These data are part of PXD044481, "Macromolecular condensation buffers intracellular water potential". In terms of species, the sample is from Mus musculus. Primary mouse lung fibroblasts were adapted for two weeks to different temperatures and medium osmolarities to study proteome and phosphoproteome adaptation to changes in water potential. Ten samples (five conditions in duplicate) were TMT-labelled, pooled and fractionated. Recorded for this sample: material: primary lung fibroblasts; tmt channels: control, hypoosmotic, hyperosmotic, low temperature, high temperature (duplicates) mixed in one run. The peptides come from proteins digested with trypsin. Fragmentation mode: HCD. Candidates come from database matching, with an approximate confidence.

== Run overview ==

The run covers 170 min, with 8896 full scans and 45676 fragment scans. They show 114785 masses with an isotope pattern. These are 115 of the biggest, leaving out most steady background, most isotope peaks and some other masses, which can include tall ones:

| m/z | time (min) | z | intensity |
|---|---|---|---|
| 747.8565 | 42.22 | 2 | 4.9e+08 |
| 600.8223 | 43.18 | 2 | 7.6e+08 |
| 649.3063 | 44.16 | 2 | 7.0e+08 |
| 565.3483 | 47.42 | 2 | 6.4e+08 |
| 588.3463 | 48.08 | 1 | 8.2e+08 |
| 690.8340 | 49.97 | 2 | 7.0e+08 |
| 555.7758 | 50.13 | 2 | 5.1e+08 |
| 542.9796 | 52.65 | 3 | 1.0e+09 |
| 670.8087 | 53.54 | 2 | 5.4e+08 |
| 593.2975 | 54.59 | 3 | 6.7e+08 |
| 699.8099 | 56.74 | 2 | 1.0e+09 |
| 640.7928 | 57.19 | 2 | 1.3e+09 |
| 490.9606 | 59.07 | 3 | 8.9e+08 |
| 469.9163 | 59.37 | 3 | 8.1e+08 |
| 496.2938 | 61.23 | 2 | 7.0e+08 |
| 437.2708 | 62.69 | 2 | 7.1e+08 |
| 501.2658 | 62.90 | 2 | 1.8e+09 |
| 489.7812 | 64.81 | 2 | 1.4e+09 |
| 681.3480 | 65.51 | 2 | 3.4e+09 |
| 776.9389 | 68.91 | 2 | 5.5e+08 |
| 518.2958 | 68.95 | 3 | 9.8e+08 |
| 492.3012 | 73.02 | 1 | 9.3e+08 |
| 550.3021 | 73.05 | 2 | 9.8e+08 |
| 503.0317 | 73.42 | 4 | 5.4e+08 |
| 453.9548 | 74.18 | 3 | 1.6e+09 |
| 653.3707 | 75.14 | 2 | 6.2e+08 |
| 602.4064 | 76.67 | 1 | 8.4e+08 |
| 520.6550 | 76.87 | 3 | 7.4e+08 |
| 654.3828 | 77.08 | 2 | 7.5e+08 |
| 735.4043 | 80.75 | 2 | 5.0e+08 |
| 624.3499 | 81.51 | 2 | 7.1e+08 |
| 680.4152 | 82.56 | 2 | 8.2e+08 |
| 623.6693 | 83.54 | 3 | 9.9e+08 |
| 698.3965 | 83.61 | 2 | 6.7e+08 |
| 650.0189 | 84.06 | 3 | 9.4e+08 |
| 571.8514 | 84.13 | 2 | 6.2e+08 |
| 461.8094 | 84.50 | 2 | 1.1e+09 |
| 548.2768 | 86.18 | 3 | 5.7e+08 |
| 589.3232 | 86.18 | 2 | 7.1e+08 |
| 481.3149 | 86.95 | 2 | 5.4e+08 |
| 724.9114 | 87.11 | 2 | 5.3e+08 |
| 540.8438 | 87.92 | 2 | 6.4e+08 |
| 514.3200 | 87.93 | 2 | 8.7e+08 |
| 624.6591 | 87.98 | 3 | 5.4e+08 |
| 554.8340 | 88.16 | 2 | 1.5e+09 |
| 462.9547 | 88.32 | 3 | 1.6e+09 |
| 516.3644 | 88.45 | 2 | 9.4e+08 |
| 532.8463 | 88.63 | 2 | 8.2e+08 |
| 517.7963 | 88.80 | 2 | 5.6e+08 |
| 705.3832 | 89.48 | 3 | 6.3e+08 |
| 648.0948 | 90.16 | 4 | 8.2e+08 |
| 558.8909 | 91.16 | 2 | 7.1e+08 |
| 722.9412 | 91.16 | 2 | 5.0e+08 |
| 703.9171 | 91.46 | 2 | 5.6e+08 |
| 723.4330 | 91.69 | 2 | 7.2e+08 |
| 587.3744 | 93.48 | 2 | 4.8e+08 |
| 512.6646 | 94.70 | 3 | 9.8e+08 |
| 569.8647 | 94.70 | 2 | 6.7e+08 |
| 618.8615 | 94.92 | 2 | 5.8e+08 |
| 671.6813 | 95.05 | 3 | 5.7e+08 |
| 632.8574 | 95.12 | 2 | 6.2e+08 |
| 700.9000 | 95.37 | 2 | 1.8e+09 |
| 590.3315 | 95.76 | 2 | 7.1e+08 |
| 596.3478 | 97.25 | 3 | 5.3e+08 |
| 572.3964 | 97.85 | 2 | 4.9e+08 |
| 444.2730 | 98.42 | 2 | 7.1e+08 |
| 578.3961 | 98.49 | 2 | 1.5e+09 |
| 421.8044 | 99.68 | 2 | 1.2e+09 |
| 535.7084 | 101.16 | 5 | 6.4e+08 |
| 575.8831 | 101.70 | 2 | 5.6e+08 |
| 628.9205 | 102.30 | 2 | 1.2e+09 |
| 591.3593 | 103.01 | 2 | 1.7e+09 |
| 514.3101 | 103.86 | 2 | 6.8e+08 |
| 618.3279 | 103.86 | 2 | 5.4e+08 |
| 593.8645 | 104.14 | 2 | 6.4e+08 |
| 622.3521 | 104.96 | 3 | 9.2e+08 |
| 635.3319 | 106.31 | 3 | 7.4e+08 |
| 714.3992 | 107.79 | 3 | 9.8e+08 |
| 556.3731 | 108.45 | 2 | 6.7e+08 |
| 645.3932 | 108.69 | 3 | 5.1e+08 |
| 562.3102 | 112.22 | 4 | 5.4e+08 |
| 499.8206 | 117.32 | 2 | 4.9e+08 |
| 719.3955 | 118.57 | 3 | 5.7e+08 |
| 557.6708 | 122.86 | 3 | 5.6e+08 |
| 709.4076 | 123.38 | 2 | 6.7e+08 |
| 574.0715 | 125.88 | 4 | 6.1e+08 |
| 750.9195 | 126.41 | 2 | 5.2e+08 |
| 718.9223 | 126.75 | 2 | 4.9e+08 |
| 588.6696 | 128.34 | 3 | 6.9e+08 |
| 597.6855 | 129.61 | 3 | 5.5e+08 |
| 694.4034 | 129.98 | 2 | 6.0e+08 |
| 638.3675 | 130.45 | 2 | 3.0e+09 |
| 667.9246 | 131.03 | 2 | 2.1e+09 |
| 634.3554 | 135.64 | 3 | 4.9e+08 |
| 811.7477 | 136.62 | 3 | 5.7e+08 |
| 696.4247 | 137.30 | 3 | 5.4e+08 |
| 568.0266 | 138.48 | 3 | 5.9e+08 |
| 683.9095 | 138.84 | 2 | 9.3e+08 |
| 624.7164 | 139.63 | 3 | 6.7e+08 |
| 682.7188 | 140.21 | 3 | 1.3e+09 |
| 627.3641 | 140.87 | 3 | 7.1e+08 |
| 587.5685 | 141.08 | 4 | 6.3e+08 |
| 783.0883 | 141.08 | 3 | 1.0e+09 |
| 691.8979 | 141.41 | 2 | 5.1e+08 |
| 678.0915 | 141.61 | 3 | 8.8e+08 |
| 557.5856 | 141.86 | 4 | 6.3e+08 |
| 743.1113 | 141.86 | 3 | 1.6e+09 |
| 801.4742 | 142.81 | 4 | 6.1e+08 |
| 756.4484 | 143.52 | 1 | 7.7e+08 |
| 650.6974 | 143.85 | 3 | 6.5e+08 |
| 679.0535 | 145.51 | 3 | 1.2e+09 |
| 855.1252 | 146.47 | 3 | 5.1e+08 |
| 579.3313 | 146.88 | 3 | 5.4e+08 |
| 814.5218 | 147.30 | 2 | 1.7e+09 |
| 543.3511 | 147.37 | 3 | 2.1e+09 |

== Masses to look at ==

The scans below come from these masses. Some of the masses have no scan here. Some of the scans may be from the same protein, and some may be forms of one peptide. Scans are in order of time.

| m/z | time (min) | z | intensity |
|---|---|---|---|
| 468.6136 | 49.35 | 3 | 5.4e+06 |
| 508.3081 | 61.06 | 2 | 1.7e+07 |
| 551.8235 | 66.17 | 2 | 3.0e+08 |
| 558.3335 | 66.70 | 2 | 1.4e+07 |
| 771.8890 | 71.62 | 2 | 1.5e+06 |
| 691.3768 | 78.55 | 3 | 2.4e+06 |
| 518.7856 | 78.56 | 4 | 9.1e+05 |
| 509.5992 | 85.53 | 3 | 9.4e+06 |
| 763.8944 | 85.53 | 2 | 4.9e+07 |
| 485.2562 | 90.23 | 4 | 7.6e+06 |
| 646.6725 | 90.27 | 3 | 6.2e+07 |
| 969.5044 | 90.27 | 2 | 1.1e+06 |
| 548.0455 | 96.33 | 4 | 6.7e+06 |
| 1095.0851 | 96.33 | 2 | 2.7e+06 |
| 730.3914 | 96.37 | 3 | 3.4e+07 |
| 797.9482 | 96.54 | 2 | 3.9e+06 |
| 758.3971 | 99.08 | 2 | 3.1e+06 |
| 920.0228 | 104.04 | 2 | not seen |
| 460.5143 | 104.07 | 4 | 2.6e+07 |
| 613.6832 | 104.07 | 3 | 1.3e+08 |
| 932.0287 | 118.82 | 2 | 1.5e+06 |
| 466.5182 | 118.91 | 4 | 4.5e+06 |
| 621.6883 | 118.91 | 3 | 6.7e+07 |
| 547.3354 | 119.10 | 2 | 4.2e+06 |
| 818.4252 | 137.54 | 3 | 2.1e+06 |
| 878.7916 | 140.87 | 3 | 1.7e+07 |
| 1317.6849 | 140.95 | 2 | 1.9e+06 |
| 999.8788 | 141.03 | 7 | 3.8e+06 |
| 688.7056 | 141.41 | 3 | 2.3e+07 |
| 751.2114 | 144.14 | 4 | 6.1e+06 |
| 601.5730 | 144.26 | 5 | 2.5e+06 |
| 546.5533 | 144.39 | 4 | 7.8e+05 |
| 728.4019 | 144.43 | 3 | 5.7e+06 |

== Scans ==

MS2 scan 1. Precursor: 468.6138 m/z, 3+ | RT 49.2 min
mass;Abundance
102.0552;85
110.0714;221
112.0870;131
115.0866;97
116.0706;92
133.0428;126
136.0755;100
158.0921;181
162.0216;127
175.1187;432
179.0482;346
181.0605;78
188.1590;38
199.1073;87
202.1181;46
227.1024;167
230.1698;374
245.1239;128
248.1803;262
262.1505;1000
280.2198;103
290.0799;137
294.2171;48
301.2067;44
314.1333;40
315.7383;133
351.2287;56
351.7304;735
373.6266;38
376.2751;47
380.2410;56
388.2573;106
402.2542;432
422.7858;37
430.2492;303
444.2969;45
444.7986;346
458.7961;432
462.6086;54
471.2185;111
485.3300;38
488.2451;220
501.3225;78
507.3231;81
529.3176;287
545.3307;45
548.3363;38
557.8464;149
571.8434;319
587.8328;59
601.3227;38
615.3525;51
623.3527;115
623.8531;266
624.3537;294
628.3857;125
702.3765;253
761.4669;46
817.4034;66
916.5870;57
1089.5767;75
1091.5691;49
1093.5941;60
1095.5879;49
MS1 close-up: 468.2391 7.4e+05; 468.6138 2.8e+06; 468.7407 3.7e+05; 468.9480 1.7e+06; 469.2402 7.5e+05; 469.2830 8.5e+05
Interpretation: (+229.16)-K(+229.16)DTLPESR [99%]
What each peak is: 102.0552 imm(E), 112.0870 imm(R-NH3), 158.0921 y1-NH3, 175.1187 y1, 199.1073 internal PE-CO, 227.1024 internal PE, 230.1698 intact tag, 245.1239 y2-NH3, 262.1505 y2, 294.2171 b1++, 314.1333 internal PES, 351.7304 b2++, 402.2542 b3++, 458.7961 b4++, 462.6086 precursor-H2O+++, 471.2185 y4-NH3, 488.2451 y4, 507.3231 b5++, 571.8434 b6++, 702.3765 y6, 817.4034 y7, 916.5870 b4

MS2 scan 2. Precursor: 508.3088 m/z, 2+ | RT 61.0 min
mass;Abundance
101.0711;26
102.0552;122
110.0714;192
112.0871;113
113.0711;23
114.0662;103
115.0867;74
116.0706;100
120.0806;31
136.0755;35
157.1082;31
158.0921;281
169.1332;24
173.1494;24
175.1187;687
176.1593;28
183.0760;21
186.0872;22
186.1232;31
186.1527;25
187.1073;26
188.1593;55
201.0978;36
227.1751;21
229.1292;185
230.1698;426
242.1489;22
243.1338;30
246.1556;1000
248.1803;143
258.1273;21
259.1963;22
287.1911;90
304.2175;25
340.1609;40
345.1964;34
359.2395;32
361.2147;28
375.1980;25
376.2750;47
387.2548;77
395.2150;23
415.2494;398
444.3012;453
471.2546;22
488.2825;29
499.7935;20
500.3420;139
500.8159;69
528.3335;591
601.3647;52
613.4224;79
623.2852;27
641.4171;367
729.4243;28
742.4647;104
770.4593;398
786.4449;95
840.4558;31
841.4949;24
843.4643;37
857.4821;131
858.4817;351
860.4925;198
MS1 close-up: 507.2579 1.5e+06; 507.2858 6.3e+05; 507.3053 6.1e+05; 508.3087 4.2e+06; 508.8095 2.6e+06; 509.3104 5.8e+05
Interpretation: (+229.16)-GQLLEAR [99%]
What each peak is: 101.0711 imm(Q), 102.0552 imm(E), 112.0871 imm(R-NH3), 157.1082 y1-H2O, 158.0921 y1-NH3, 175.1187 y1, 227.1751 internal LL, 229.1292 y2-NH3, 230.1698 intact tag, 242.1489 internal QL, 243.1338 internal LE, 246.1556 y2, 259.1963 a1, 287.1911 b1, 375.1980 y3, 387.2548 a2, 415.2494 b2, 471.2546 y4-NH3, 488.2825 y4, 499.7935 precursor-NH3++, 500.3420 a3, 528.3335 b3, 601.3647 y5, 613.4224 a4, 641.4171 b4, 729.4243 y6, 742.4647 a5, 770.4593 b5, 841.4949 b6

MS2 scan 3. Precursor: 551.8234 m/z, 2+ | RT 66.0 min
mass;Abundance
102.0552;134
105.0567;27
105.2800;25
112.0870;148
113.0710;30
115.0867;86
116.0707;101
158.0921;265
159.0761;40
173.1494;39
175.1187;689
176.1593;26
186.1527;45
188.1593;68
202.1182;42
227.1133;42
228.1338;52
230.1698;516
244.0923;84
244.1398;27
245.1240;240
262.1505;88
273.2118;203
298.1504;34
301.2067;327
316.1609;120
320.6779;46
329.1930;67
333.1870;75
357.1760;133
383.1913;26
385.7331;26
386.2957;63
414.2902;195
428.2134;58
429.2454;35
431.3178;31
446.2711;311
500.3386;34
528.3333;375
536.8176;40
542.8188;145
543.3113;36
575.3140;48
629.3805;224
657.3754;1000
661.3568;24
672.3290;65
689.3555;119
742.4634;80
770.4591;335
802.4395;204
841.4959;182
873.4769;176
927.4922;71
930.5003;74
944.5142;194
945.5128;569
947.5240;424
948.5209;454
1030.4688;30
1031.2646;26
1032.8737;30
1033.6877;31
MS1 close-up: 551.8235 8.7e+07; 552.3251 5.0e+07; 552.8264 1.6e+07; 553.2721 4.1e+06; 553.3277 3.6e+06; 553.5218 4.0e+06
Interpretation: (+229.16)-ALNELASR [99%]
What each peak is: 102.0552 imm(E), 112.0870 imm(R-NH3), 158.0921 y1-NH3, 159.0761 internal AS, 175.1187 y1, 228.1338 internal LN, 230.1698 intact tag, 244.0923 internal NE, 244.1398 y2-H2O, 245.1240 y2-NH3, 262.1505 y2, 273.2118 a1, 301.2067 b1, 316.1609 y3-NH3, 333.1870 y3, 357.1760 internal LNE, 386.2957 a2, 414.2902 b2, 428.2134 internal NELA, 429.2454 y4-NH3, 446.2711 y4, 500.3386 a3, 528.3333 b3, 542.8188 precursor-H2O++, 543.3113 precursor-NH3++, 575.3140 y5, 629.3805 a4, 657.3754 b4, 672.3290 y6-NH3, 689.3555 y6, 742.4634 a5, 770.4591 b5, 802.4395 y7, 841.4959 b6

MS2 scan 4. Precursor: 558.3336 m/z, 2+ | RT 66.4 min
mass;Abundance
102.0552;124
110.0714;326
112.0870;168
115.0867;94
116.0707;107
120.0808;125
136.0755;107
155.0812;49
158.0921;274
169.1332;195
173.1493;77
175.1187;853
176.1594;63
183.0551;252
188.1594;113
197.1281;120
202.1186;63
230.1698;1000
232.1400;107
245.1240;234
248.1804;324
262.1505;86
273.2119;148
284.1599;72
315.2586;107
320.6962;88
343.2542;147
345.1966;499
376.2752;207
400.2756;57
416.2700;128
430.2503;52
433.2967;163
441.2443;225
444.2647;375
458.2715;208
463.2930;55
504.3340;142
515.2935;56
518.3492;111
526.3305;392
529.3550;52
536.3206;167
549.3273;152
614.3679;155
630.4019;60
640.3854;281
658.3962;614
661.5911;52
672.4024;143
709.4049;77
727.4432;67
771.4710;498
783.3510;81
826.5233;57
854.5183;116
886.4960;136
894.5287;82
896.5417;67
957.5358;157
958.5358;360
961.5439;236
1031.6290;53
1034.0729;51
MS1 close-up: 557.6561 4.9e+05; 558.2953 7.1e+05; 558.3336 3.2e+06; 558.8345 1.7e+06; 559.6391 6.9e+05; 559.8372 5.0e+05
Interpretation: (+229.16)-DVLTPVSR [98%]
What each peak is: 112.0870 imm(R-NH3), 158.0921 y1-NH3, 169.1332 internal PV-CO, 175.1187 y1, 197.1281 internal PV, 230.1698 intact tag, 245.1240 y2-NH3, 262.1505 y2, 284.1599 internal PVS, 345.1966 b1, 416.2700 a2, 441.2443 y4-NH3, 444.2647 b2, 458.2715 y4, 529.3550 a3, 549.3273 precursor-H2O++, 630.4019 a4, 640.3854 b4-H2O, 658.3962 b4, 672.4024 y6, 771.4710 y7, 826.5233 a6, 854.5183 b6

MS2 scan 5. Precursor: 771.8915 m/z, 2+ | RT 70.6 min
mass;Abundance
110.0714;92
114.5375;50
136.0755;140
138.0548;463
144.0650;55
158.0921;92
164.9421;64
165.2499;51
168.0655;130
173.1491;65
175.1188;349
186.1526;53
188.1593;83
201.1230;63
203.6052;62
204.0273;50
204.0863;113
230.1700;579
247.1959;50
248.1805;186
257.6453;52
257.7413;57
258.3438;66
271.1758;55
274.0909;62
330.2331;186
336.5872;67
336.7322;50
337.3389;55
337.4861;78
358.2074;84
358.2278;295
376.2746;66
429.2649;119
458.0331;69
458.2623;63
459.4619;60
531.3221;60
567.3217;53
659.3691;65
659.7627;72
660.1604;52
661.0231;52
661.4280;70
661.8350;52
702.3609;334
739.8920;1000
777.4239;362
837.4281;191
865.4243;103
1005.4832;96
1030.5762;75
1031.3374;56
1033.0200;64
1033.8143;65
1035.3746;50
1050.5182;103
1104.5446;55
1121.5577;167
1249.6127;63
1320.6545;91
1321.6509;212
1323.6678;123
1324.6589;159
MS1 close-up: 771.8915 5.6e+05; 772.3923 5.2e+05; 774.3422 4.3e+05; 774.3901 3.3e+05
Interpretation: (+229.16)-QATGDYM(+15.99)GVSLR [99%]
What each peak is: 136.0755 imm(Y), 158.0921 y1-NH3, 175.1188 y1, 230.1700 intact tag, 271.1758 y2-NH3, 330.2331 a1, 358.2074 y3-NH3, 358.2278 b1, 429.2649 b2, 531.3221 y5, 702.3609 b5, 739.8920 precursor-CH4SO++, 777.4239 y7-CH4SO, 837.4281 a6, 865.4243 b6, 1005.4832 b8-CH4SO, 1050.5182 y10-CH4SO, 1104.5446 b9-CH4SO, 1121.5577 y11-CH4SO

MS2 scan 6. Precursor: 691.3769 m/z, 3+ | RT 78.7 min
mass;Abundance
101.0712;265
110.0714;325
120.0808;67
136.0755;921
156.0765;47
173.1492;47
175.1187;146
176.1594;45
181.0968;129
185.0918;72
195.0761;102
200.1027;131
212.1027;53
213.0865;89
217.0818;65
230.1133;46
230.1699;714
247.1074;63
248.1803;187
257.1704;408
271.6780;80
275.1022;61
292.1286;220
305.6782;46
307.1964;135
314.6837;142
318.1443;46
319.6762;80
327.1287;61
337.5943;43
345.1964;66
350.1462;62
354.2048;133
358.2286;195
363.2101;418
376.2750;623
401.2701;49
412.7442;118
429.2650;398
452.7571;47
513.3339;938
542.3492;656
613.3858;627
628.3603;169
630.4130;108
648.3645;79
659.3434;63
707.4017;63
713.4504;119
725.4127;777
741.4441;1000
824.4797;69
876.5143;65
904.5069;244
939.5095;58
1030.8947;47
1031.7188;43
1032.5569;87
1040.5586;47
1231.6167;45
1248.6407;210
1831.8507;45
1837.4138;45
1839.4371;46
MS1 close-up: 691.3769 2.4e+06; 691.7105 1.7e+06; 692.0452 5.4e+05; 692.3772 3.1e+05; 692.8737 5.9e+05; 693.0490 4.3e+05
Interpretation: (+229.16)-QALAQYQTDVPDHK(+229.16) [99%]
What each peak is: 101.0712 imm(Q), 110.0714 imm(H), 136.0755 imm(Y), 185.0918 internal PD-CO, 200.1027 internal AQ, 212.1027 internal QT-H2O, 213.0865 internal PD, 217.0818 internal TD, 230.1133 internal QT, 230.1699 intact tag, 257.1704 y2++, 292.1286 internal QY, 305.6782 y3-H2O++, 314.6837 y3++, 350.1462 internal PDH, 354.2048 y4-H2O++, 358.2286 b1, 363.2101 y4++, 376.2750 y1, 401.2701 a2, 412.7442 y5++, 429.2650 b2, 513.3339 y2, 542.3492 b3, 613.3858 b4, 628.3603 y3, 707.4017 y4-H2O, 713.4504 a5, 725.4127 y4, 741.4441 b5, 824.4797 y5, 876.5143 a6, 904.5069 b6, 939.5095 y6, 1032.5569 b7, 1040.5586 y7, 1231.6167 b9-NH3, 1248.6407 b9

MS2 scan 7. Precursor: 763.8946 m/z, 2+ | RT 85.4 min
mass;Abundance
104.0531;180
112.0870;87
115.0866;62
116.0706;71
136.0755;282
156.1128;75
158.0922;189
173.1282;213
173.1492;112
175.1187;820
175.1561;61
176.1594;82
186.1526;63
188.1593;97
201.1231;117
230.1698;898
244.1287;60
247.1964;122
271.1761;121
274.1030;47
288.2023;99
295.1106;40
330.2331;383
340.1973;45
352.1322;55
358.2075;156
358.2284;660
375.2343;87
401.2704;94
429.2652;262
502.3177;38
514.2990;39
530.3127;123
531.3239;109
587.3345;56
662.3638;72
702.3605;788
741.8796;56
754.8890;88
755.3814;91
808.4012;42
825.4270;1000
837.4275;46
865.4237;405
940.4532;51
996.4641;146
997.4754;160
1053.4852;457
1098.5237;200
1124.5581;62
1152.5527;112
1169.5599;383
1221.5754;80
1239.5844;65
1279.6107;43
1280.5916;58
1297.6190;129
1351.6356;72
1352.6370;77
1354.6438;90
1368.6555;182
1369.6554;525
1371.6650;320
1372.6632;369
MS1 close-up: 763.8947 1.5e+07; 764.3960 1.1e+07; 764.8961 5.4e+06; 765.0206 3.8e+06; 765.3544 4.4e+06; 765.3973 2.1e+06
Against scan 5, the neutral mass is about 15.99 Da lighter. The peaks in common include that scan's b1, b2, b5, b6, y1 and y5.
Interpretation: (+229.16)-QATGDYMGVSLR [99%]
What each peak is: 104.0531 imm(M), 112.0870 imm(R-NH3), 136.0755 imm(Y), 158.0922 y1-NH3, 173.1282 internal SL-CO, 175.1187 y1, 201.1231 internal SL, 230.1698 intact tag, 244.1287 internal GVS, 271.1761 y2-NH3, 274.1030 internal TGD, 288.2023 y2, 295.1106 internal YM, 330.2331 a1, 352.1322 internal YMG, 358.2075 y3-NH3, 358.2284 b1, 375.2343 y3, 401.2704 a2, 429.2652 b2, 502.3177 a3, 514.2990 y5-NH3, 530.3127 b3, 531.3239 y5, 587.3345 b4, 662.3638 y6, 702.3605 b5, 754.8890 precursor-H2O++, 755.3814 precursor-NH3++, 808.4012 y7-NH3, 825.4270 y7, 837.4275 a6, 865.4237 b6, 940.4532 y8, 996.4641 b7, 997.4754 y9, 1053.4852 b8, 1098.5237 y10, 1124.5581 a9, 1152.5527 b9, 1169.5599 y11, 1221.5754 b10-H2O, 1239.5844 b10

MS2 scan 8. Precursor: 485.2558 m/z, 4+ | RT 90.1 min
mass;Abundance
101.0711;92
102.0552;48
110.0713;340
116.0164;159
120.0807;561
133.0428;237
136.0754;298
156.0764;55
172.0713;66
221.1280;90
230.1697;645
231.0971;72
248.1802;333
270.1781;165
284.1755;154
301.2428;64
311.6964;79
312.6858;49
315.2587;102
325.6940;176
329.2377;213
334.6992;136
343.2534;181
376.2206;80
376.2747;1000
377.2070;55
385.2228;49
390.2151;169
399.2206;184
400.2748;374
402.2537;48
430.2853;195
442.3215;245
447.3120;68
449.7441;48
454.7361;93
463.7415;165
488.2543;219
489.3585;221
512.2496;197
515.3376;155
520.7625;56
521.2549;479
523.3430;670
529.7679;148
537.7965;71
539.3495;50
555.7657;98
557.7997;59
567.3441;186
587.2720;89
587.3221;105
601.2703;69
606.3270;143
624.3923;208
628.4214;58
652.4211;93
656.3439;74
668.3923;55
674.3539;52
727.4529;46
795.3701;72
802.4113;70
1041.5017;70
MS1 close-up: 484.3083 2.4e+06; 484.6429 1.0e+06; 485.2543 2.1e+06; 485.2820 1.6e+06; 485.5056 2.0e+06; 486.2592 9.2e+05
Interpretation: (+229.16)-ISHTEEDC(+57.02)LTFK(+229.16) [99%]
What each peak is: 102.0552 imm(E), 110.0713 imm(H), 120.0807 imm(F), 133.0428 imm(C(cam)), 230.1697 intact tag, 231.0971 internal TE, 284.1755 b3++, 315.2587 a1, 325.6940 b4-H2O++, 334.6992 b4++, 343.2534 b1, 376.2747 y1, 390.2151 b5-H2O++, 399.2206 b5++, 430.2853 b2, 454.7361 b6-H2O++, 463.7415 b6++, 512.2496 b7-H2O++, 521.2549 b7++, 523.3430 y2, 539.3495 a3, 567.3441 b3, 601.2703 b8++, 624.3923 y3, 668.3923 b4, 1041.5017 b7

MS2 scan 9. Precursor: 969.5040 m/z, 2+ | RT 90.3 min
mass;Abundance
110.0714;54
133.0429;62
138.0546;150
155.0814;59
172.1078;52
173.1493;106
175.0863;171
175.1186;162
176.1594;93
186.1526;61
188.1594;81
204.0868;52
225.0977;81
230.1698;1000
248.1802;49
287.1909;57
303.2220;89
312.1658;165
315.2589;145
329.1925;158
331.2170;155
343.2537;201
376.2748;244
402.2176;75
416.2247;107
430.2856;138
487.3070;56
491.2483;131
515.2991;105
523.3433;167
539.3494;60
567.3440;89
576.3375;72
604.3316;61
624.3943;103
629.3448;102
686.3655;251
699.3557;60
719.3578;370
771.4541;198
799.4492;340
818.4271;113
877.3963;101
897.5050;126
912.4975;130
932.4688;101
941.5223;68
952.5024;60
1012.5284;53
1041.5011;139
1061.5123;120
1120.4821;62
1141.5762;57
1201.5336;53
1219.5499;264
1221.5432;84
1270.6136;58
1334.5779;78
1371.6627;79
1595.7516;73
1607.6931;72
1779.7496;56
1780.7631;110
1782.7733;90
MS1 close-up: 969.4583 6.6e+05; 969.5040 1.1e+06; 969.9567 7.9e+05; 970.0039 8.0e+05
Same neutral mass as scan 8, at another charge and at about the same time. Shared peaks include that scan's b1, b2, b3, b7, y1, y2 and y3.
Interpretation: (+229.16)-ISHTEEDC(+57.02)LTFK(+229.16) [99%]
What each peak is: 110.0714 imm(H), 133.0429 imm(C(cam)), 230.1698 intact tag, 315.2589 a1, 343.2537 b1, 376.2748 y1, 430.2856 b2, 523.3433 y2, 539.3494 a3, 567.3440 b3, 624.3943 y3, 897.5050 y5, 1012.5284 y6, 1041.5011 b7, 1141.5762 y7, 1201.5336 b8, 1270.6136 y8, 1371.6627 y9, 1595.7516 y11

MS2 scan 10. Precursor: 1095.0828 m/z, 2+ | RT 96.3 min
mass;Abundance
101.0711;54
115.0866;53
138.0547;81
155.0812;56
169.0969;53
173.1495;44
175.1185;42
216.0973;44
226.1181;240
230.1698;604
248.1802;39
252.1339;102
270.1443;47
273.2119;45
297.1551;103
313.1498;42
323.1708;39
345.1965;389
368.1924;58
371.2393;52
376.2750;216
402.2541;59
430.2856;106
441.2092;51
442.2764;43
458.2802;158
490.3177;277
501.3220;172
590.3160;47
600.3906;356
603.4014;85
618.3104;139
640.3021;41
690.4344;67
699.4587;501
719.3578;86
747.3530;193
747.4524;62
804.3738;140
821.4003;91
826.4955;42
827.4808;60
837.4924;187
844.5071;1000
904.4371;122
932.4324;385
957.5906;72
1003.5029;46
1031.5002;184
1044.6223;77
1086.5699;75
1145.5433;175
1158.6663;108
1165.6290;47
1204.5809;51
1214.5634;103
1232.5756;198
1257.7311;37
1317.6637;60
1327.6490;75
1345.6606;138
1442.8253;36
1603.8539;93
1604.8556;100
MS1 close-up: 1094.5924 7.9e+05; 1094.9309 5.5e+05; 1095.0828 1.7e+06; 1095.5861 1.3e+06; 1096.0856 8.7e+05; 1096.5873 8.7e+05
Interpretation: (+229.16)-DIC(+57.02)EGQVNSLPGSINK(+229.16) [99%]
What each peak is: 101.0711 imm(Q), 155.0812 internal PG, 230.1698 intact tag, 345.1965 b1, 376.2750 y1, 430.2856 a2, 458.2802 b2, 490.3177 y2, 590.3160 a3, 603.4014 y3, 618.3104 b3, 690.4344 y4, 719.3578 a4, 747.3530 b4, 747.4524 y5, 804.3738 b5, 826.4955 y6-H2O, 827.4808 y6-NH3, 844.5071 y6, 904.4371 a6, 932.4324 b6, 957.5906 y7, 1003.5029 a7, 1031.5002 b7, 1044.6223 y8, 1086.5699 precursor-NH3++, 1145.5433 b8, 1158.6663 y9, 1204.5809 a9, 1214.5634 b9-H2O, 1232.5756 b9, 1257.7311 y10, 1317.6637 a10, 1327.6490 b10-H2O, 1345.6606 b10, 1442.8253 y12

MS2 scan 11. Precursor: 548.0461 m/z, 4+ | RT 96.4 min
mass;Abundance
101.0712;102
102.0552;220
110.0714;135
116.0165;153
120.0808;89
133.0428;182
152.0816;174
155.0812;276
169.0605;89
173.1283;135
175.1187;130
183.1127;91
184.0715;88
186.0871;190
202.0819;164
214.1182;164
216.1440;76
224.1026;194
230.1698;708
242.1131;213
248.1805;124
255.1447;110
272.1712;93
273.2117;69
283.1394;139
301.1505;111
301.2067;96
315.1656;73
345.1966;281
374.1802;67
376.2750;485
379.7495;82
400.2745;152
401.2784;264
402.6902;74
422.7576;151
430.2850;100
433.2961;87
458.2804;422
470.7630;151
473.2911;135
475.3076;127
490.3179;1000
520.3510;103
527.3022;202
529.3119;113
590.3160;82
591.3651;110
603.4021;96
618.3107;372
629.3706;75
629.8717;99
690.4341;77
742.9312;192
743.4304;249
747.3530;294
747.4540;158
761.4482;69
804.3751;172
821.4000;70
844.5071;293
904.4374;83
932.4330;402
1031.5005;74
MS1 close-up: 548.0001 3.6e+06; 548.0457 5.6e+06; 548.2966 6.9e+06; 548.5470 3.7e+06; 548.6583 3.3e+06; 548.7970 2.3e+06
Same neutral mass as scan 10, in a different charge state and at about the same time. Recurring here: scan 10's b6, b7, y1, y2, y3, y4, y5 and y6.
Interpretation: (+229.16)-DIC(+57.02)EGQVNSLPGSINK(+229.16) [99%]
What each peak is: 101.0712 imm(Q), 102.0552 imm(E), 133.0428 imm(C(cam)), 155.0812 internal PG, 184.0715 internal NS-H2O, 186.0871 internal GQ, 202.0819 internal NS, 214.1182 internal VN, 224.1026 internal PGS-H2O, 230.1698 intact tag, 242.1131 internal PGS, 283.1394 internal VNS-H2O, 301.1505 internal VNS, 315.1656 internal NSL, 345.1966 b1, 376.2750 y1, 422.7576 y6++, 430.2850 a2, 458.2804 b2, 473.2911 y2-NH3, 490.3179 y2, 590.3160 a3, 603.4021 y3, 618.3107 b3, 629.3706 y10++, 629.8717 y10++ isotope, 690.4341 y4, 747.3530 b4, 747.4540 y5, 804.3751 b5, 844.5071 y6, 904.4374 a6, 932.4330 b6, 1031.5005 b7

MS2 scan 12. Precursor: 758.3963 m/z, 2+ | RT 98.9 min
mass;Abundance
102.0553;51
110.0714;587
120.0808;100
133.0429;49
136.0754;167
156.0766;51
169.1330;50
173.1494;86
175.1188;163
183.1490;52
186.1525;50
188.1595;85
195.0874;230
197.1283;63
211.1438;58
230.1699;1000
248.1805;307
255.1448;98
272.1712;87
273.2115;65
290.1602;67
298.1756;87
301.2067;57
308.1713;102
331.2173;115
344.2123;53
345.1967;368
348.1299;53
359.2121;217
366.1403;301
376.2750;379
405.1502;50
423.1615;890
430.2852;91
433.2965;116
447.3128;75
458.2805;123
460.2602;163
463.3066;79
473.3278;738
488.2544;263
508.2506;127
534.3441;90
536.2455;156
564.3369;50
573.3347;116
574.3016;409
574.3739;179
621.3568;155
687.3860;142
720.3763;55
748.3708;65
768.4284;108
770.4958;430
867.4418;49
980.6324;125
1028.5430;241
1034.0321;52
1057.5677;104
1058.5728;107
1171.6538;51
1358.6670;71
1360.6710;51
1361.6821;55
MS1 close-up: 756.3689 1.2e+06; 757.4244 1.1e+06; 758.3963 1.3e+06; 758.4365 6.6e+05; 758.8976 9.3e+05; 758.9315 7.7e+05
Interpretation: (+229.16)-EEPYFGMGK(+229.16) [99%]
What each peak is: 102.0553 imm(E), 120.0808 imm(F), 136.0754 imm(Y), 230.1699 intact tag, 331.2173 a1, 359.2121 b1, 376.2750 y1, 433.2965 y2, 460.2602 a2, 488.2544 b2, 564.3369 y3, 621.3568 y4, 720.3763 a4, 748.3708 b4, 768.4284 y5, 1028.5430 y7

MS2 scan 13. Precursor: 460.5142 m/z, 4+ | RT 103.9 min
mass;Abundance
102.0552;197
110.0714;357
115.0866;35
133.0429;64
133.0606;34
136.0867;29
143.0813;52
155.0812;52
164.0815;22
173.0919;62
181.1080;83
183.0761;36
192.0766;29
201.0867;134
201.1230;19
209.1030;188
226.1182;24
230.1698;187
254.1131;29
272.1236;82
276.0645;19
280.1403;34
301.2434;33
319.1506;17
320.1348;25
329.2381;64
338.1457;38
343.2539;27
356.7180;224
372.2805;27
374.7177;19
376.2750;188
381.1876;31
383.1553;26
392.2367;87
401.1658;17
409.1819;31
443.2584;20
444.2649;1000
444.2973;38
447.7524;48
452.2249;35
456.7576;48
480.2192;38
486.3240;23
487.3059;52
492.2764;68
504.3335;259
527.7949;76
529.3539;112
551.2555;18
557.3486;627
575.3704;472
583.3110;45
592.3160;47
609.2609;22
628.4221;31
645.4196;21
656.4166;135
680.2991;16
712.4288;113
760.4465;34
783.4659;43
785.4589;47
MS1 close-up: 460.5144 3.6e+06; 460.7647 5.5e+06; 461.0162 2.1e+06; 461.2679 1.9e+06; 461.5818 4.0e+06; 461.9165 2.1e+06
Interpretation: (+229.16)-VDLVEAAEAHAQK(+229.16) [99%]
What each peak is: 102.0552 imm(E), 110.0714 imm(H), 115.0866 internal AA-CO, 143.0813 internal AA, 173.0919 internal EA-CO, 181.1080 internal AH-CO, 183.0761 internal EA-H2O, 201.0867 internal EA, 209.1030 internal AH, 230.1698 intact tag, 254.1131 internal EAA-H2O, 272.1236 internal EAA, 280.1403 internal AHA, 301.2434 a1, 320.1348 internal EAH-H2O, 329.2381 b1, 338.1457 internal EAH, 356.7180 y4++, 376.2750 y1, 392.2367 y5++, 401.1658 internal EAAE, 409.1819 internal AEAH, 444.2649 b2, 447.7524 y6-H2O++, 456.7576 y6++, 486.3240 y2-H2O, 487.3059 y2-NH3, 492.2764 y7++, 504.3335 y2, 527.7949 y8++, 529.3539 a3, 557.3486 b3, 575.3704 y3, 583.3110 y9-H2O++, 592.3160 y9++, 628.4221 a4, 656.4166 b4, 712.4288 y4, 783.4659 y5, 785.4589 b5

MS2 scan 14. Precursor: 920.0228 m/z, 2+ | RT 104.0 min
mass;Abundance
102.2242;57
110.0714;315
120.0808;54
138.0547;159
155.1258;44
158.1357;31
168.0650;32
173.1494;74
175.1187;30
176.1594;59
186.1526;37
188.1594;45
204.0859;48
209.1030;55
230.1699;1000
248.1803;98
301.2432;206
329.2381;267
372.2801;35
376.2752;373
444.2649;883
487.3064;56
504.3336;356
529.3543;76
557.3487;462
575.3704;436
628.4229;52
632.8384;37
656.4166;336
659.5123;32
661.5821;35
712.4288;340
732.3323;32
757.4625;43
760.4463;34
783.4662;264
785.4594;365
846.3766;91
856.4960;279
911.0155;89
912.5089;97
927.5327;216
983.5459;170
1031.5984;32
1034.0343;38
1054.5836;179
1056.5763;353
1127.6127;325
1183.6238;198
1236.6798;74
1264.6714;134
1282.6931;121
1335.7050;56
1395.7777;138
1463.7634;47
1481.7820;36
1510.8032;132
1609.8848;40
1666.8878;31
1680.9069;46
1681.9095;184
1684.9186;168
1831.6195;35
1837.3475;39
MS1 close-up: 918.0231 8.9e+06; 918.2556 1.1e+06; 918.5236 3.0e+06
The same neutral mass as scan 13, in a different charge state and at about the same time. Shared peaks include that scan's b3, b4, b5, y1, y2, y3, y4 and y5.
Interpretation: (+229.16)-VDLVEAAEAHAQK(+229.16) [99%]
What each peak is: 110.0714 imm(H), 209.1030 internal AH, 230.1699 intact tag, 301.2432 a1, 329.2381 b1, 376.2752 y1, 444.2649 b2, 487.3064 y2-NH3, 504.3336 y2, 529.3543 a3, 557.3487 b3, 575.3704 y3, 628.4229 a4, 632.8384 b10++, 656.4166 b4, 712.4288 y4, 757.4625 a5, 783.4662 y5, 785.4594 b5, 856.4960 b6, 911.0155 precursor-H2O++, 912.5089 y6, 927.5327 b7, 983.5459 y7, 1054.5836 y8, 1056.5763 b8, 1127.6127 b9, 1183.6238 y9, 1236.6798 a10, 1264.6714 b10, 1282.6931 y10, 1335.7050 b11, 1395.7777 y11, 1463.7634 b12, 1510.8032 y12

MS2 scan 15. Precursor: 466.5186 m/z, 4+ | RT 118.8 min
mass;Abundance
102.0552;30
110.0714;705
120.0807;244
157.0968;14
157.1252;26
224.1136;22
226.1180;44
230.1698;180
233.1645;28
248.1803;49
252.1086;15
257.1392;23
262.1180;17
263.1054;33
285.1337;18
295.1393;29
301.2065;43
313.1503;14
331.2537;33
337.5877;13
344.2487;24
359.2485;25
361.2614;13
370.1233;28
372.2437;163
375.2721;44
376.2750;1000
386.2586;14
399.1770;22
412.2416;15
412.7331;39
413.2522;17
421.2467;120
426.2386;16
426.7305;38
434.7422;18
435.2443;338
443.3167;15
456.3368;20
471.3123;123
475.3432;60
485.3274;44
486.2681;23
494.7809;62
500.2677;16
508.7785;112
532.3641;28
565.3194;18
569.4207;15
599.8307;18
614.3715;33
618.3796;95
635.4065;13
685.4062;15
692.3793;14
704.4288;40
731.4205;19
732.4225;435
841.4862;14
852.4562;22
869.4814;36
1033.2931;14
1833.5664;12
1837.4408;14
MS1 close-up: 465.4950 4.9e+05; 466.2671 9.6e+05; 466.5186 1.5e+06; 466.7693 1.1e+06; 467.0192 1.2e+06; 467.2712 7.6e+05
Interpretation: (+229.16)-AAVFNHFISDGVK(+229.16) [99%]
What each peak is: 110.0714 imm(H), 120.0807 imm(F), 157.0968 internal GV, 224.1136 internal NH-CO, 230.1698 intact tag, 252.1086 internal NH, 257.1392 internal HF-CO, 262.1180 internal FN, 285.1337 internal HF, 301.2065 b1, 344.2487 a2, 359.2485 y1-NH3, 372.2437 b2, 376.2750 y1, 399.1770 internal FNH, 426.2386 b6-H2O++, 426.7305 b6-NH3++, 435.2443 b6++, 443.3167 a3, 471.3123 b3, 475.3432 y2, 500.2677 b7-NH3++, 508.7785 b7++, 532.3641 y3, 565.3194 b8++, 599.8307 b9-H2O++, 618.3796 b4, 704.4288 a5, 732.4225 b5, 841.4862 a6, 852.4562 b6-NH3, 869.4814 b6

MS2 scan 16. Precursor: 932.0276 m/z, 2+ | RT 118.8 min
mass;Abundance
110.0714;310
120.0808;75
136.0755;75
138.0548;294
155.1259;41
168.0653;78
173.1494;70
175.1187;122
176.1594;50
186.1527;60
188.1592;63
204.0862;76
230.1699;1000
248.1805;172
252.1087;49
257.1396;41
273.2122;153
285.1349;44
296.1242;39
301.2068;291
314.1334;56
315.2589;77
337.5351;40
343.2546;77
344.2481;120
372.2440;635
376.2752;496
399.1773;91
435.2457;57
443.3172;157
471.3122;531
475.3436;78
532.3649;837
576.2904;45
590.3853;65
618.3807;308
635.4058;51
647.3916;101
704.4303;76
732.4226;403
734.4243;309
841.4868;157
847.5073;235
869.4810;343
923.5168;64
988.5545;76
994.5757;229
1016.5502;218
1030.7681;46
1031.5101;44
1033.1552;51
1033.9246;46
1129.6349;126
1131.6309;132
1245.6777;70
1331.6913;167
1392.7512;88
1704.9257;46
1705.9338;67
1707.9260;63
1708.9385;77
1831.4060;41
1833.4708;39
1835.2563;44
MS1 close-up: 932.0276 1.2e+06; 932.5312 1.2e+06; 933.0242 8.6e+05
The same neutral mass as scan 15, in a different charge state and at about the same time. Recurring here: scan 15's b3, b4, b5, b6, b6++, y1, y2 and y3.
Interpretation: (+229.16)-AAVFNHFISDGVK(+229.16) [99%]
What each peak is: 110.0714 imm(H), 120.0808 imm(F), 230.1699 intact tag, 252.1087 internal NH, 257.1396 internal HF-CO, 273.2122 a1, 285.1349 internal HF, 301.2068 b1, 344.2481 a2, 372.2440 b2, 376.2752 y1, 399.1773 internal FNH, 435.2457 b6++, 443.3172 a3, 471.3122 b3, 475.3436 y2, 532.3649 y3, 590.3853 a4, 618.3807 b4, 647.3916 y4, 704.4303 a5, 732.4226 b5, 734.4243 y5, 841.4868 a6, 847.5073 y6, 869.4810 b6, 923.5168 precursor-NH3++, 988.5545 a7, 994.5757 y7, 1016.5502 b7, 1129.6349 b8, 1131.6309 y8, 1245.6777 y9, 1331.6913 b10, 1392.7512 y10

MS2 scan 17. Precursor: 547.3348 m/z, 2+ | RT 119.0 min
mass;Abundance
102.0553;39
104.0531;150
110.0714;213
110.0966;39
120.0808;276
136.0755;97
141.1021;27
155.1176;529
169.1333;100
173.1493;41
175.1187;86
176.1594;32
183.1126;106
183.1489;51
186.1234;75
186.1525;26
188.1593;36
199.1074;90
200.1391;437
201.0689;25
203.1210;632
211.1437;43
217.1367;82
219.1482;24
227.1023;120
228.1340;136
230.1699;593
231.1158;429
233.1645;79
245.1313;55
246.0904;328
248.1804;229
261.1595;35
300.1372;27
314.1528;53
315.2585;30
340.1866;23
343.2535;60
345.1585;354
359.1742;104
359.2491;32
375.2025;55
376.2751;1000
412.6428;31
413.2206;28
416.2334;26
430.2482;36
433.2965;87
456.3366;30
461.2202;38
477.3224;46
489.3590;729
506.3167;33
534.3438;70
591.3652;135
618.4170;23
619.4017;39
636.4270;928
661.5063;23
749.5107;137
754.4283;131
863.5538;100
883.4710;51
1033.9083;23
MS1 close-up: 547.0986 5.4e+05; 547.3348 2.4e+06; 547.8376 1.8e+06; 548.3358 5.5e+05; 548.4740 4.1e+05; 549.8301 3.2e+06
Interpretation: VMNIFLK(+229.16) [98%]
What each peak is: 104.0531 imm(M), 120.0808 imm(F), 200.1391 internal NI-CO, 203.1210 a2, 228.1340 internal NI, 230.1699 intact tag, 231.1158 b2, 233.1645 internal IF-CO, 246.0904 internal MN, 261.1595 internal IF, 345.1585 b3, 359.1742 internal MNI, 359.2491 y1-NH3, 375.2025 internal NIF, 376.2751 y1, 489.3590 y2, 618.4170 y3-H2O, 619.4017 y3-NH3, 636.4270 y3, 749.5107 y4, 863.5538 y5

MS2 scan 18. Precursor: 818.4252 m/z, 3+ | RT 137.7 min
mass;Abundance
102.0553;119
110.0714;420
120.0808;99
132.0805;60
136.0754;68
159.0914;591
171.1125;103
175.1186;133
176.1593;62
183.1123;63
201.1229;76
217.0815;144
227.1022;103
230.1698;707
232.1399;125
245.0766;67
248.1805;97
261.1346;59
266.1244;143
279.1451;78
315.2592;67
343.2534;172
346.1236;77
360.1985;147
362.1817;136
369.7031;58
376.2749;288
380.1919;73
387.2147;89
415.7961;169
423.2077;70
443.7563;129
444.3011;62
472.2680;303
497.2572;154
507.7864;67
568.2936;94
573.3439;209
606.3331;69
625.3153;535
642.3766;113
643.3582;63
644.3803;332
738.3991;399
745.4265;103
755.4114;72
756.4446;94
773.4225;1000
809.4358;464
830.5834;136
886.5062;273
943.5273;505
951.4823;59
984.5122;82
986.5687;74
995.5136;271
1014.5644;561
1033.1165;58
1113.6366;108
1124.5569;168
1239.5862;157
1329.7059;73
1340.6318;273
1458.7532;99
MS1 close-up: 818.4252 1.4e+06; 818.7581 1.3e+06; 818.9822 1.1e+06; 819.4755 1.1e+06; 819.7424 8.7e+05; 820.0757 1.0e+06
Interpretation: (+229.16)-LTEAELGAVTDEWALGAHQGR [99%]
What each peak is: 102.0553 imm(E), 110.0714 imm(H), 159.0914 imm(W), 171.1125 internal LG, 175.1186 y1, 183.1123 internal VT-H2O, 201.1229 internal VT, 217.0815 internal TD, 230.1698 intact tag, 232.1399 y2, 245.0766 internal DE, 266.1244 internal HQ, 315.2592 a1, 343.2534 b1, 346.1236 internal TDE, 360.1985 y3, 369.7031 y7++, 444.3011 b2, 497.2572 y4, 568.2936 y5, 573.3439 b3, 625.3153 y6, 644.3803 b4, 738.3991 y7, 745.4265 a5, 755.4114 b5-H2O, 773.4225 b5, 809.4358 y8, 886.5062 b6, 943.5273 b7, 986.5687 a8, 995.5136 y9, 1014.5644 b8, 1113.6366 b9, 1124.5569 y10, 1239.5862 y11, 1329.7059 b11, 1340.6318 y12, 1458.7532 b12

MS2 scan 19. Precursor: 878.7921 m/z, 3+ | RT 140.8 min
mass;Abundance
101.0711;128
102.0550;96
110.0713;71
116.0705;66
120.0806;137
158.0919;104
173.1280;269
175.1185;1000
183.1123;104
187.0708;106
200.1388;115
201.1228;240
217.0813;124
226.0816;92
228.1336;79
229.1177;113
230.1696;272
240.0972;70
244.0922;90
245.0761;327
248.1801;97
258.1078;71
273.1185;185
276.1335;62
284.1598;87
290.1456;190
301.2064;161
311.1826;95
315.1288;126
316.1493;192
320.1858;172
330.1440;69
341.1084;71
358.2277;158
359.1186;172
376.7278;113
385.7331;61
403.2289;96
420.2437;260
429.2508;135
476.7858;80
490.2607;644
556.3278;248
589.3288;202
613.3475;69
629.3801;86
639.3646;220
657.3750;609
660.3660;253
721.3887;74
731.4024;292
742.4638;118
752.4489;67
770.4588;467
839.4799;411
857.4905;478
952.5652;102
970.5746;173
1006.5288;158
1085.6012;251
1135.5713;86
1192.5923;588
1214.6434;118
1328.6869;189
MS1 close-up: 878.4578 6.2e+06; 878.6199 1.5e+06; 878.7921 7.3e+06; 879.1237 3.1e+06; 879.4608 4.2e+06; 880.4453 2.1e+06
Interpretation: (+229.16)-AGPTTLSIDENIGEQFAAVSIDR at M+1 [99%]
What each peak is: 101.0711 imm(Q), 102.0550 imm(E), 120.0806 imm(F), 158.0919 y1-NH3, 173.1280 internal LS-CO, 175.1185 y1, 183.1123 internal LS-H2O, 187.0708 internal GE, 200.1388 internal NI-CO, 201.1228 internal LS, 217.0813 internal DE-CO, 226.0816 internal EN-H2O, 228.1336 internal NI, 229.1177 internal ID, 230.1696 intact tag, 240.0972 internal EQ-H2O, 244.0922 internal EN, 245.0761 internal DE, 258.1078 internal EQ, 273.1185 y2-NH3, 276.1335 internal QF, 290.1456 y2, 301.2064 b1, 315.1288 internal GEQ, 316.1493 internal SID, 341.1084 internal DEN-H2O, 358.2277 b2, 359.1186 internal DEN, 403.2289 y3, 490.2607 y4, 556.3278 b4, 589.3288 y5, 629.3801 a5, 639.3646 b5-H2O, 657.3750 b5, 660.3660 y6, 731.4024 y7, 742.4638 a6, 752.4489 b6-H2O, 770.4588 b6, 839.4799 b7-H2O, 857.4905 b7, 952.5652 b8-H2O, 970.5746 b8, 1006.5288 y9, 1085.6012 b9, 1135.5713 y10, 1192.5923 y11, 1214.6434 b10, 1328.6869 b11

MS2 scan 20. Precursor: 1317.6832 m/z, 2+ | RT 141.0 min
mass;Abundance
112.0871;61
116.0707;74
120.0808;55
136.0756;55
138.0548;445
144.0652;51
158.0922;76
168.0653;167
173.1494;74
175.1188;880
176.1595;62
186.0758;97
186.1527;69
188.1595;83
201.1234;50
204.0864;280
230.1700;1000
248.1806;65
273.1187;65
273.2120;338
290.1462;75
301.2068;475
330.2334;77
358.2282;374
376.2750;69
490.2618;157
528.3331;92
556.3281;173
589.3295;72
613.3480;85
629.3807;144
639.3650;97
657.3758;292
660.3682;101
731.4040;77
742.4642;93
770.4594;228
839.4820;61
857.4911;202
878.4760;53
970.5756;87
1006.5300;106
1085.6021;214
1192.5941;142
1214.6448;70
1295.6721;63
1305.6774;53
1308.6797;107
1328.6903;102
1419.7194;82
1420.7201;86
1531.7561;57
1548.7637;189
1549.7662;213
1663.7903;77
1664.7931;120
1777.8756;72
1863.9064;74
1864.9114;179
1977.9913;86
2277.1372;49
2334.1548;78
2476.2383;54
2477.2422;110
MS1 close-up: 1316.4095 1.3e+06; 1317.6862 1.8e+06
Interpretation: (+229.16)-AGPTTLSIDENIGEQFAAVSIDR at M+1 [99%]
What each peak is: 112.0871 imm(R-NH3), 120.0808 imm(F), 158.0922 y1-NH3, 175.1188 y1, 201.1234 internal LS, 230.1700 intact tag, 273.1187 y2-NH3, 273.2120 a1, 290.1462 y2, 301.2068 b1, 330.2334 a2, 358.2282 b2, 490.2618 y4, 528.3331 a4, 556.3281 b4, 589.3295 y5, 629.3807 a5, 639.3650 b5-H2O, 657.3758 b5, 660.3682 y6, 731.4040 y7, 742.4642 a6, 770.4594 b6, 839.4820 b7-H2O, 857.4911 b7, 878.4760 y8, 970.5756 b8, 1006.5300 y9, 1085.6021 b9, 1192.5941 y11, 1214.6448 b10, 1305.6774 y12, 1308.6797 precursor-NH3++, 1328.6903 b11, 1419.7194 y13, 1420.7201 y13 isotope, 1548.7637 y14, 1549.7662 y14 isotope, 1663.7903 y15, 1664.7931 y15 isotope, 1863.9064 y17, 1864.9114 y17 isotope

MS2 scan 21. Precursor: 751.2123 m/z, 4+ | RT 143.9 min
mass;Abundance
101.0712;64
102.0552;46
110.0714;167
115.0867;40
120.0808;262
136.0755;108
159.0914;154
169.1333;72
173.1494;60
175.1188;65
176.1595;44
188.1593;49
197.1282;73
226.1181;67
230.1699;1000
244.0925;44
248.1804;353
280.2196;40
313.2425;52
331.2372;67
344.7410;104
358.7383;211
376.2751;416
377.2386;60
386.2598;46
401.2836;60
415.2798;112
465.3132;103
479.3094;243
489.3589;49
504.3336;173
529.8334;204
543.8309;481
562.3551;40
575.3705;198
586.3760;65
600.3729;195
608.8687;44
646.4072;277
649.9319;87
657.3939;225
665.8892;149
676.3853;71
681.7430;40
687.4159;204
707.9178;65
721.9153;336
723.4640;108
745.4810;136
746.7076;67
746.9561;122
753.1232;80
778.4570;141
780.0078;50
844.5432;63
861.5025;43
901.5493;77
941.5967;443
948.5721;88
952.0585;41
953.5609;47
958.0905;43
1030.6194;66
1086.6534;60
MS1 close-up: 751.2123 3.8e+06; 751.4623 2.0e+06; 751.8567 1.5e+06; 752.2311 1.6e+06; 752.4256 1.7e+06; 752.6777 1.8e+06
Interpretation: (+229.16)-K(+229.16)ELQELNELFK(+229.16)PVVAAQK(+229.16) at M+1 [99%]
What each peak is: 101.0712 imm(Q), 102.0552 imm(E), 120.0808 imm(F), 169.1333 internal PV-CO, 197.1282 internal PV, 230.1699 intact tag, 244.0925 internal NE, 358.7383 b2++, 376.2751 y1, 415.2798 b3++, 479.3094 b4++, 504.3336 y2, 543.8309 b5++, 575.3705 y3, 600.3729 b6++, 646.4072 y4, 649.9319 y8++, 657.3939 b7++, 687.4159 b11+++, 721.9153 b8++, 723.4640 y9++, 745.4810 y5, 746.7076 precursor-NH3++++, 746.9561 precursor-NH3++++ isotope, 778.4570 b9++, 780.0078 y10++, 844.5432 y6, 901.5493 y12++, 941.5967 y7, 958.0905 y13++, 1030.6194 b11++, 1086.6534 b5

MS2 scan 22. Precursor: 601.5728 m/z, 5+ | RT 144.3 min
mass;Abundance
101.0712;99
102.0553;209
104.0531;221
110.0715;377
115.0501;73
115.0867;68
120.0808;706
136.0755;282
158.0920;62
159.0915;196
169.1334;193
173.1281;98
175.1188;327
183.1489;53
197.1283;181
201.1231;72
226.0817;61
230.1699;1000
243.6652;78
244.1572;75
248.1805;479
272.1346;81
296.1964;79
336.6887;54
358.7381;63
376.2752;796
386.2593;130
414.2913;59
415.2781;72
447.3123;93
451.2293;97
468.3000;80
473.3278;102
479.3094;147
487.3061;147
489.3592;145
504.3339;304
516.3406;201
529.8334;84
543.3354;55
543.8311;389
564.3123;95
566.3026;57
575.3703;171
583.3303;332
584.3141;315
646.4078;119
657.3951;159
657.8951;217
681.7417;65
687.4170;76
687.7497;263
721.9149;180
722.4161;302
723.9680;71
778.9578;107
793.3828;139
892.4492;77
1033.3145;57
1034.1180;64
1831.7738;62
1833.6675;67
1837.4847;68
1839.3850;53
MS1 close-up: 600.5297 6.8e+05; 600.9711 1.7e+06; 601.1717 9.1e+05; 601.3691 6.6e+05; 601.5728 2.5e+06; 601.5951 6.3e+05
Interpretation: (+229.16)-K(+229.16)ELQELNELFK(+229.16)PVVAAQK(+229.16) at M+3 [99%]
What each peak is: 101.0712 imm(Q), 102.0553 imm(E), 120.0808 imm(F), 230.1699 intact tag, 244.1572 y2-NH3++, 296.1964 internal PVV, 358.7381 b2++, 376.2752 y1, 415.2781 b3++, 479.3094 b4++, 487.3061 y2-NH3, 504.3339 y2, 543.8311 b5++, 575.3703 y3, 646.4078 y4, 657.3951 b7++, 657.8951 b7++ isotope, 687.4170 b11+++, 687.7497 b11+++ isotope, 721.9149 b8++, 722.4161 b8++ isotope

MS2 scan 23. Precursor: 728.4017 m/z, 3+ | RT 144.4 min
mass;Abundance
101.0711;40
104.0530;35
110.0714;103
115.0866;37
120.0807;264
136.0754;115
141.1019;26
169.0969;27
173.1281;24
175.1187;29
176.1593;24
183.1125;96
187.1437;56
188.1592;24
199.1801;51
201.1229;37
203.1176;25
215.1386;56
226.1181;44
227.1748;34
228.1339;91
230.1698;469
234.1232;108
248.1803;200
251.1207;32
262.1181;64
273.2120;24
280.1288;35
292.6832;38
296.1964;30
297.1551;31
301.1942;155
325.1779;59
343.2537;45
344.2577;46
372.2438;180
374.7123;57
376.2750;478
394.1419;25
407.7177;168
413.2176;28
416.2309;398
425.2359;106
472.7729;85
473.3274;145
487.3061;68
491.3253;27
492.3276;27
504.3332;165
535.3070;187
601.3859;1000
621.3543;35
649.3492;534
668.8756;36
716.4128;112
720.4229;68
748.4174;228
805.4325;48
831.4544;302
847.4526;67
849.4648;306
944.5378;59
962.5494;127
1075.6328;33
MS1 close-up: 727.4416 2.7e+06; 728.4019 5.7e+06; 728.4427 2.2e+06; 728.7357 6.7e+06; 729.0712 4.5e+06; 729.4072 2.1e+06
Interpretation: (+229.16)-AAYNVTLLNFMDPQK(+229.16) [99%]
What each peak is: 101.0711 imm(Q), 104.0530 imm(M), 120.0807 imm(F), 136.0754 imm(Y), 173.1281 internal VT-CO, 183.1125 internal VT-H2O, 187.1437 internal TL-CO, 199.1801 internal LL-CO, 201.1229 internal VT, 215.1386 internal TL, 226.1181 internal PQ, 227.1748 internal LL, 228.1339 internal LN, 230.1698 intact tag, 234.1232 internal NF-CO, 262.1181 internal NF, 273.2120 a1, 292.6832 y3-NH3++, 301.1942 y3++, 372.2438 b2, 376.2750 y1, 394.1419 internal FMD, 487.3061 y2-NH3, 504.3332 y2, 535.3070 b3, 601.3859 y3, 621.3543 a4, 649.3492 b4, 716.4128 y4, 720.4229 a5, 748.4174 b5, 831.4544 b6-H2O, 847.4526 y5, 849.4648 b6, 944.5378 b7-H2O, 962.5494 b7, 1075.6328 b8

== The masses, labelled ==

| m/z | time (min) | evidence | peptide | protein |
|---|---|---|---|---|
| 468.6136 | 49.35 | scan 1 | (+229.16)-K(+229.16)DTLPESR | C3 |
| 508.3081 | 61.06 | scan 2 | (+229.16)-GQLLEAR | Fto |
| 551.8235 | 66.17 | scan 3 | (+229.16)-ALNELASR | Lama5 |
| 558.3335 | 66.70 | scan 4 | (+229.16)-DVLTPVSR | Fto |
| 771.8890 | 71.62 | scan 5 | (+229.16)-QATGDYM(+15.99)GVSLR | Lama5 |
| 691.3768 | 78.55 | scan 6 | (+229.16)-QALAQYQTDVPDHK(+229.16) | C3 |
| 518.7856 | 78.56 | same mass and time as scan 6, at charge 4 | (+229.16)-QALAQYQTDVPDHK(+229.16) | C3 |
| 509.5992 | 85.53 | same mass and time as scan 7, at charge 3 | (+229.16)-QATGDYMGVSLR | Lama5 |
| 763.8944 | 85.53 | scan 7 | (+229.16)-QATGDYMGVSLR | Lama5 |
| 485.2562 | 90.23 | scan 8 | (+229.16)-ISHTEEDC(+57.02)LTFK(+229.16) | C3 |
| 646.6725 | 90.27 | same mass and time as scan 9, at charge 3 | (+229.16)-ISHTEEDC(+57.02)LTFK(+229.16) | C3 |
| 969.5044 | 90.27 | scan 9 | (+229.16)-ISHTEEDC(+57.02)LTFK(+229.16) | C3 |
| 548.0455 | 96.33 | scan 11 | (+229.16)-DIC(+57.02)EGQVNSLPGSINK(+229.16) | C3 |
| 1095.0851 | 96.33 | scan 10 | (+229.16)-DIC(+57.02)EGQVNSLPGSINK(+229.16) | C3 |
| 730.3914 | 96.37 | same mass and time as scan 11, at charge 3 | (+229.16)-DIC(+57.02)EGQVNSLPGSINK(+229.16) | C3 |
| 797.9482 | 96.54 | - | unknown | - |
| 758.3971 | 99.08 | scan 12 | (+229.16)-EEPYFGMGK(+229.16) | Fto |
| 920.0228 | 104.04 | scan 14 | (+229.16)-VDLVEAAEAHAQK(+229.16) | Lama5 |
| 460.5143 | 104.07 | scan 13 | (+229.16)-VDLVEAAEAHAQK(+229.16) | Lama5 |
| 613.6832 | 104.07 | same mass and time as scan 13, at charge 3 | (+229.16)-VDLVEAAEAHAQK(+229.16) | Lama5 |
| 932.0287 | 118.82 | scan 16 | (+229.16)-AAVFNHFISDGVK(+229.16) | C3 |
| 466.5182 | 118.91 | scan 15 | (+229.16)-AAVFNHFISDGVK(+229.16) | C3 |
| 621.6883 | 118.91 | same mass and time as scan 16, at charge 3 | (+229.16)-AAVFNHFISDGVK(+229.16) | C3 |
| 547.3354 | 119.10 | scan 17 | VMNIFLK(+229.16) | C3 |
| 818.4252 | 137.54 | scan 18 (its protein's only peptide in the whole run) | (+229.16)-LTEAELGAVTDEWALGAHQGR | Ccdc117 (rests on one peptide) |
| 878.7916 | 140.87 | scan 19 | (+229.16)-AGPTTLSIDENIGEQFAAVSIDR at M+1 | Lama5 |
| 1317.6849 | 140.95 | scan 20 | (+229.16)-AGPTTLSIDENIGEQFAAVSIDR at M+1 | Lama5 |
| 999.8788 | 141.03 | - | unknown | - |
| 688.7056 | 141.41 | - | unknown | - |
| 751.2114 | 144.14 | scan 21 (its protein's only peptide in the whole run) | (+229.16)-K(+229.16)ELQELNELFK(+229.16)PVVAAQK(+229.16) at M+1 | Zc3h15 (rests on one peptide) |
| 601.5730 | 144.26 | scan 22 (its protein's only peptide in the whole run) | (+229.16)-K(+229.16)ELQELNELFK(+229.16)PVVAAQK(+229.16) at M+3 | Zc3h15 (rests on one peptide) |
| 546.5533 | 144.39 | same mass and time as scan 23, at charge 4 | (+229.16)-AAYNVTLLNFMDPQK(+229.16) | Fto |
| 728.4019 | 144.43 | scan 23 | (+229.16)-AAYNVTLLNFMDPQK(+229.16) | Fto |

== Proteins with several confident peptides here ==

- Scans 1, 6, 8, 9, 10, 11, 15, 16 and 17: 6 peptides of Complement C3 (C3, P01027). These scans cover residues 428-435, 790-796, 914-926, 1156-1171, 1277-1290 and 1451-1462 of its 1663 residues.
- Scans 2, 4, 12 and 23: 4 peptides of Alpha-ketoglutarate-dependent dioxygenase FTO (Fto, Q8BGW1). These scans cover residues 89-96, 194-208, 214-222 and 495-501 of its 502 residues.
- Scans 3, 5, 7, 13, 14, 19 and 20: 4 peptides of Laminin subunit alpha-5 (Lama5, Q61001). These scans cover residues 2290-2297, 2484-2496, 2793-2804 and 2817-2839 of its 3718 residues.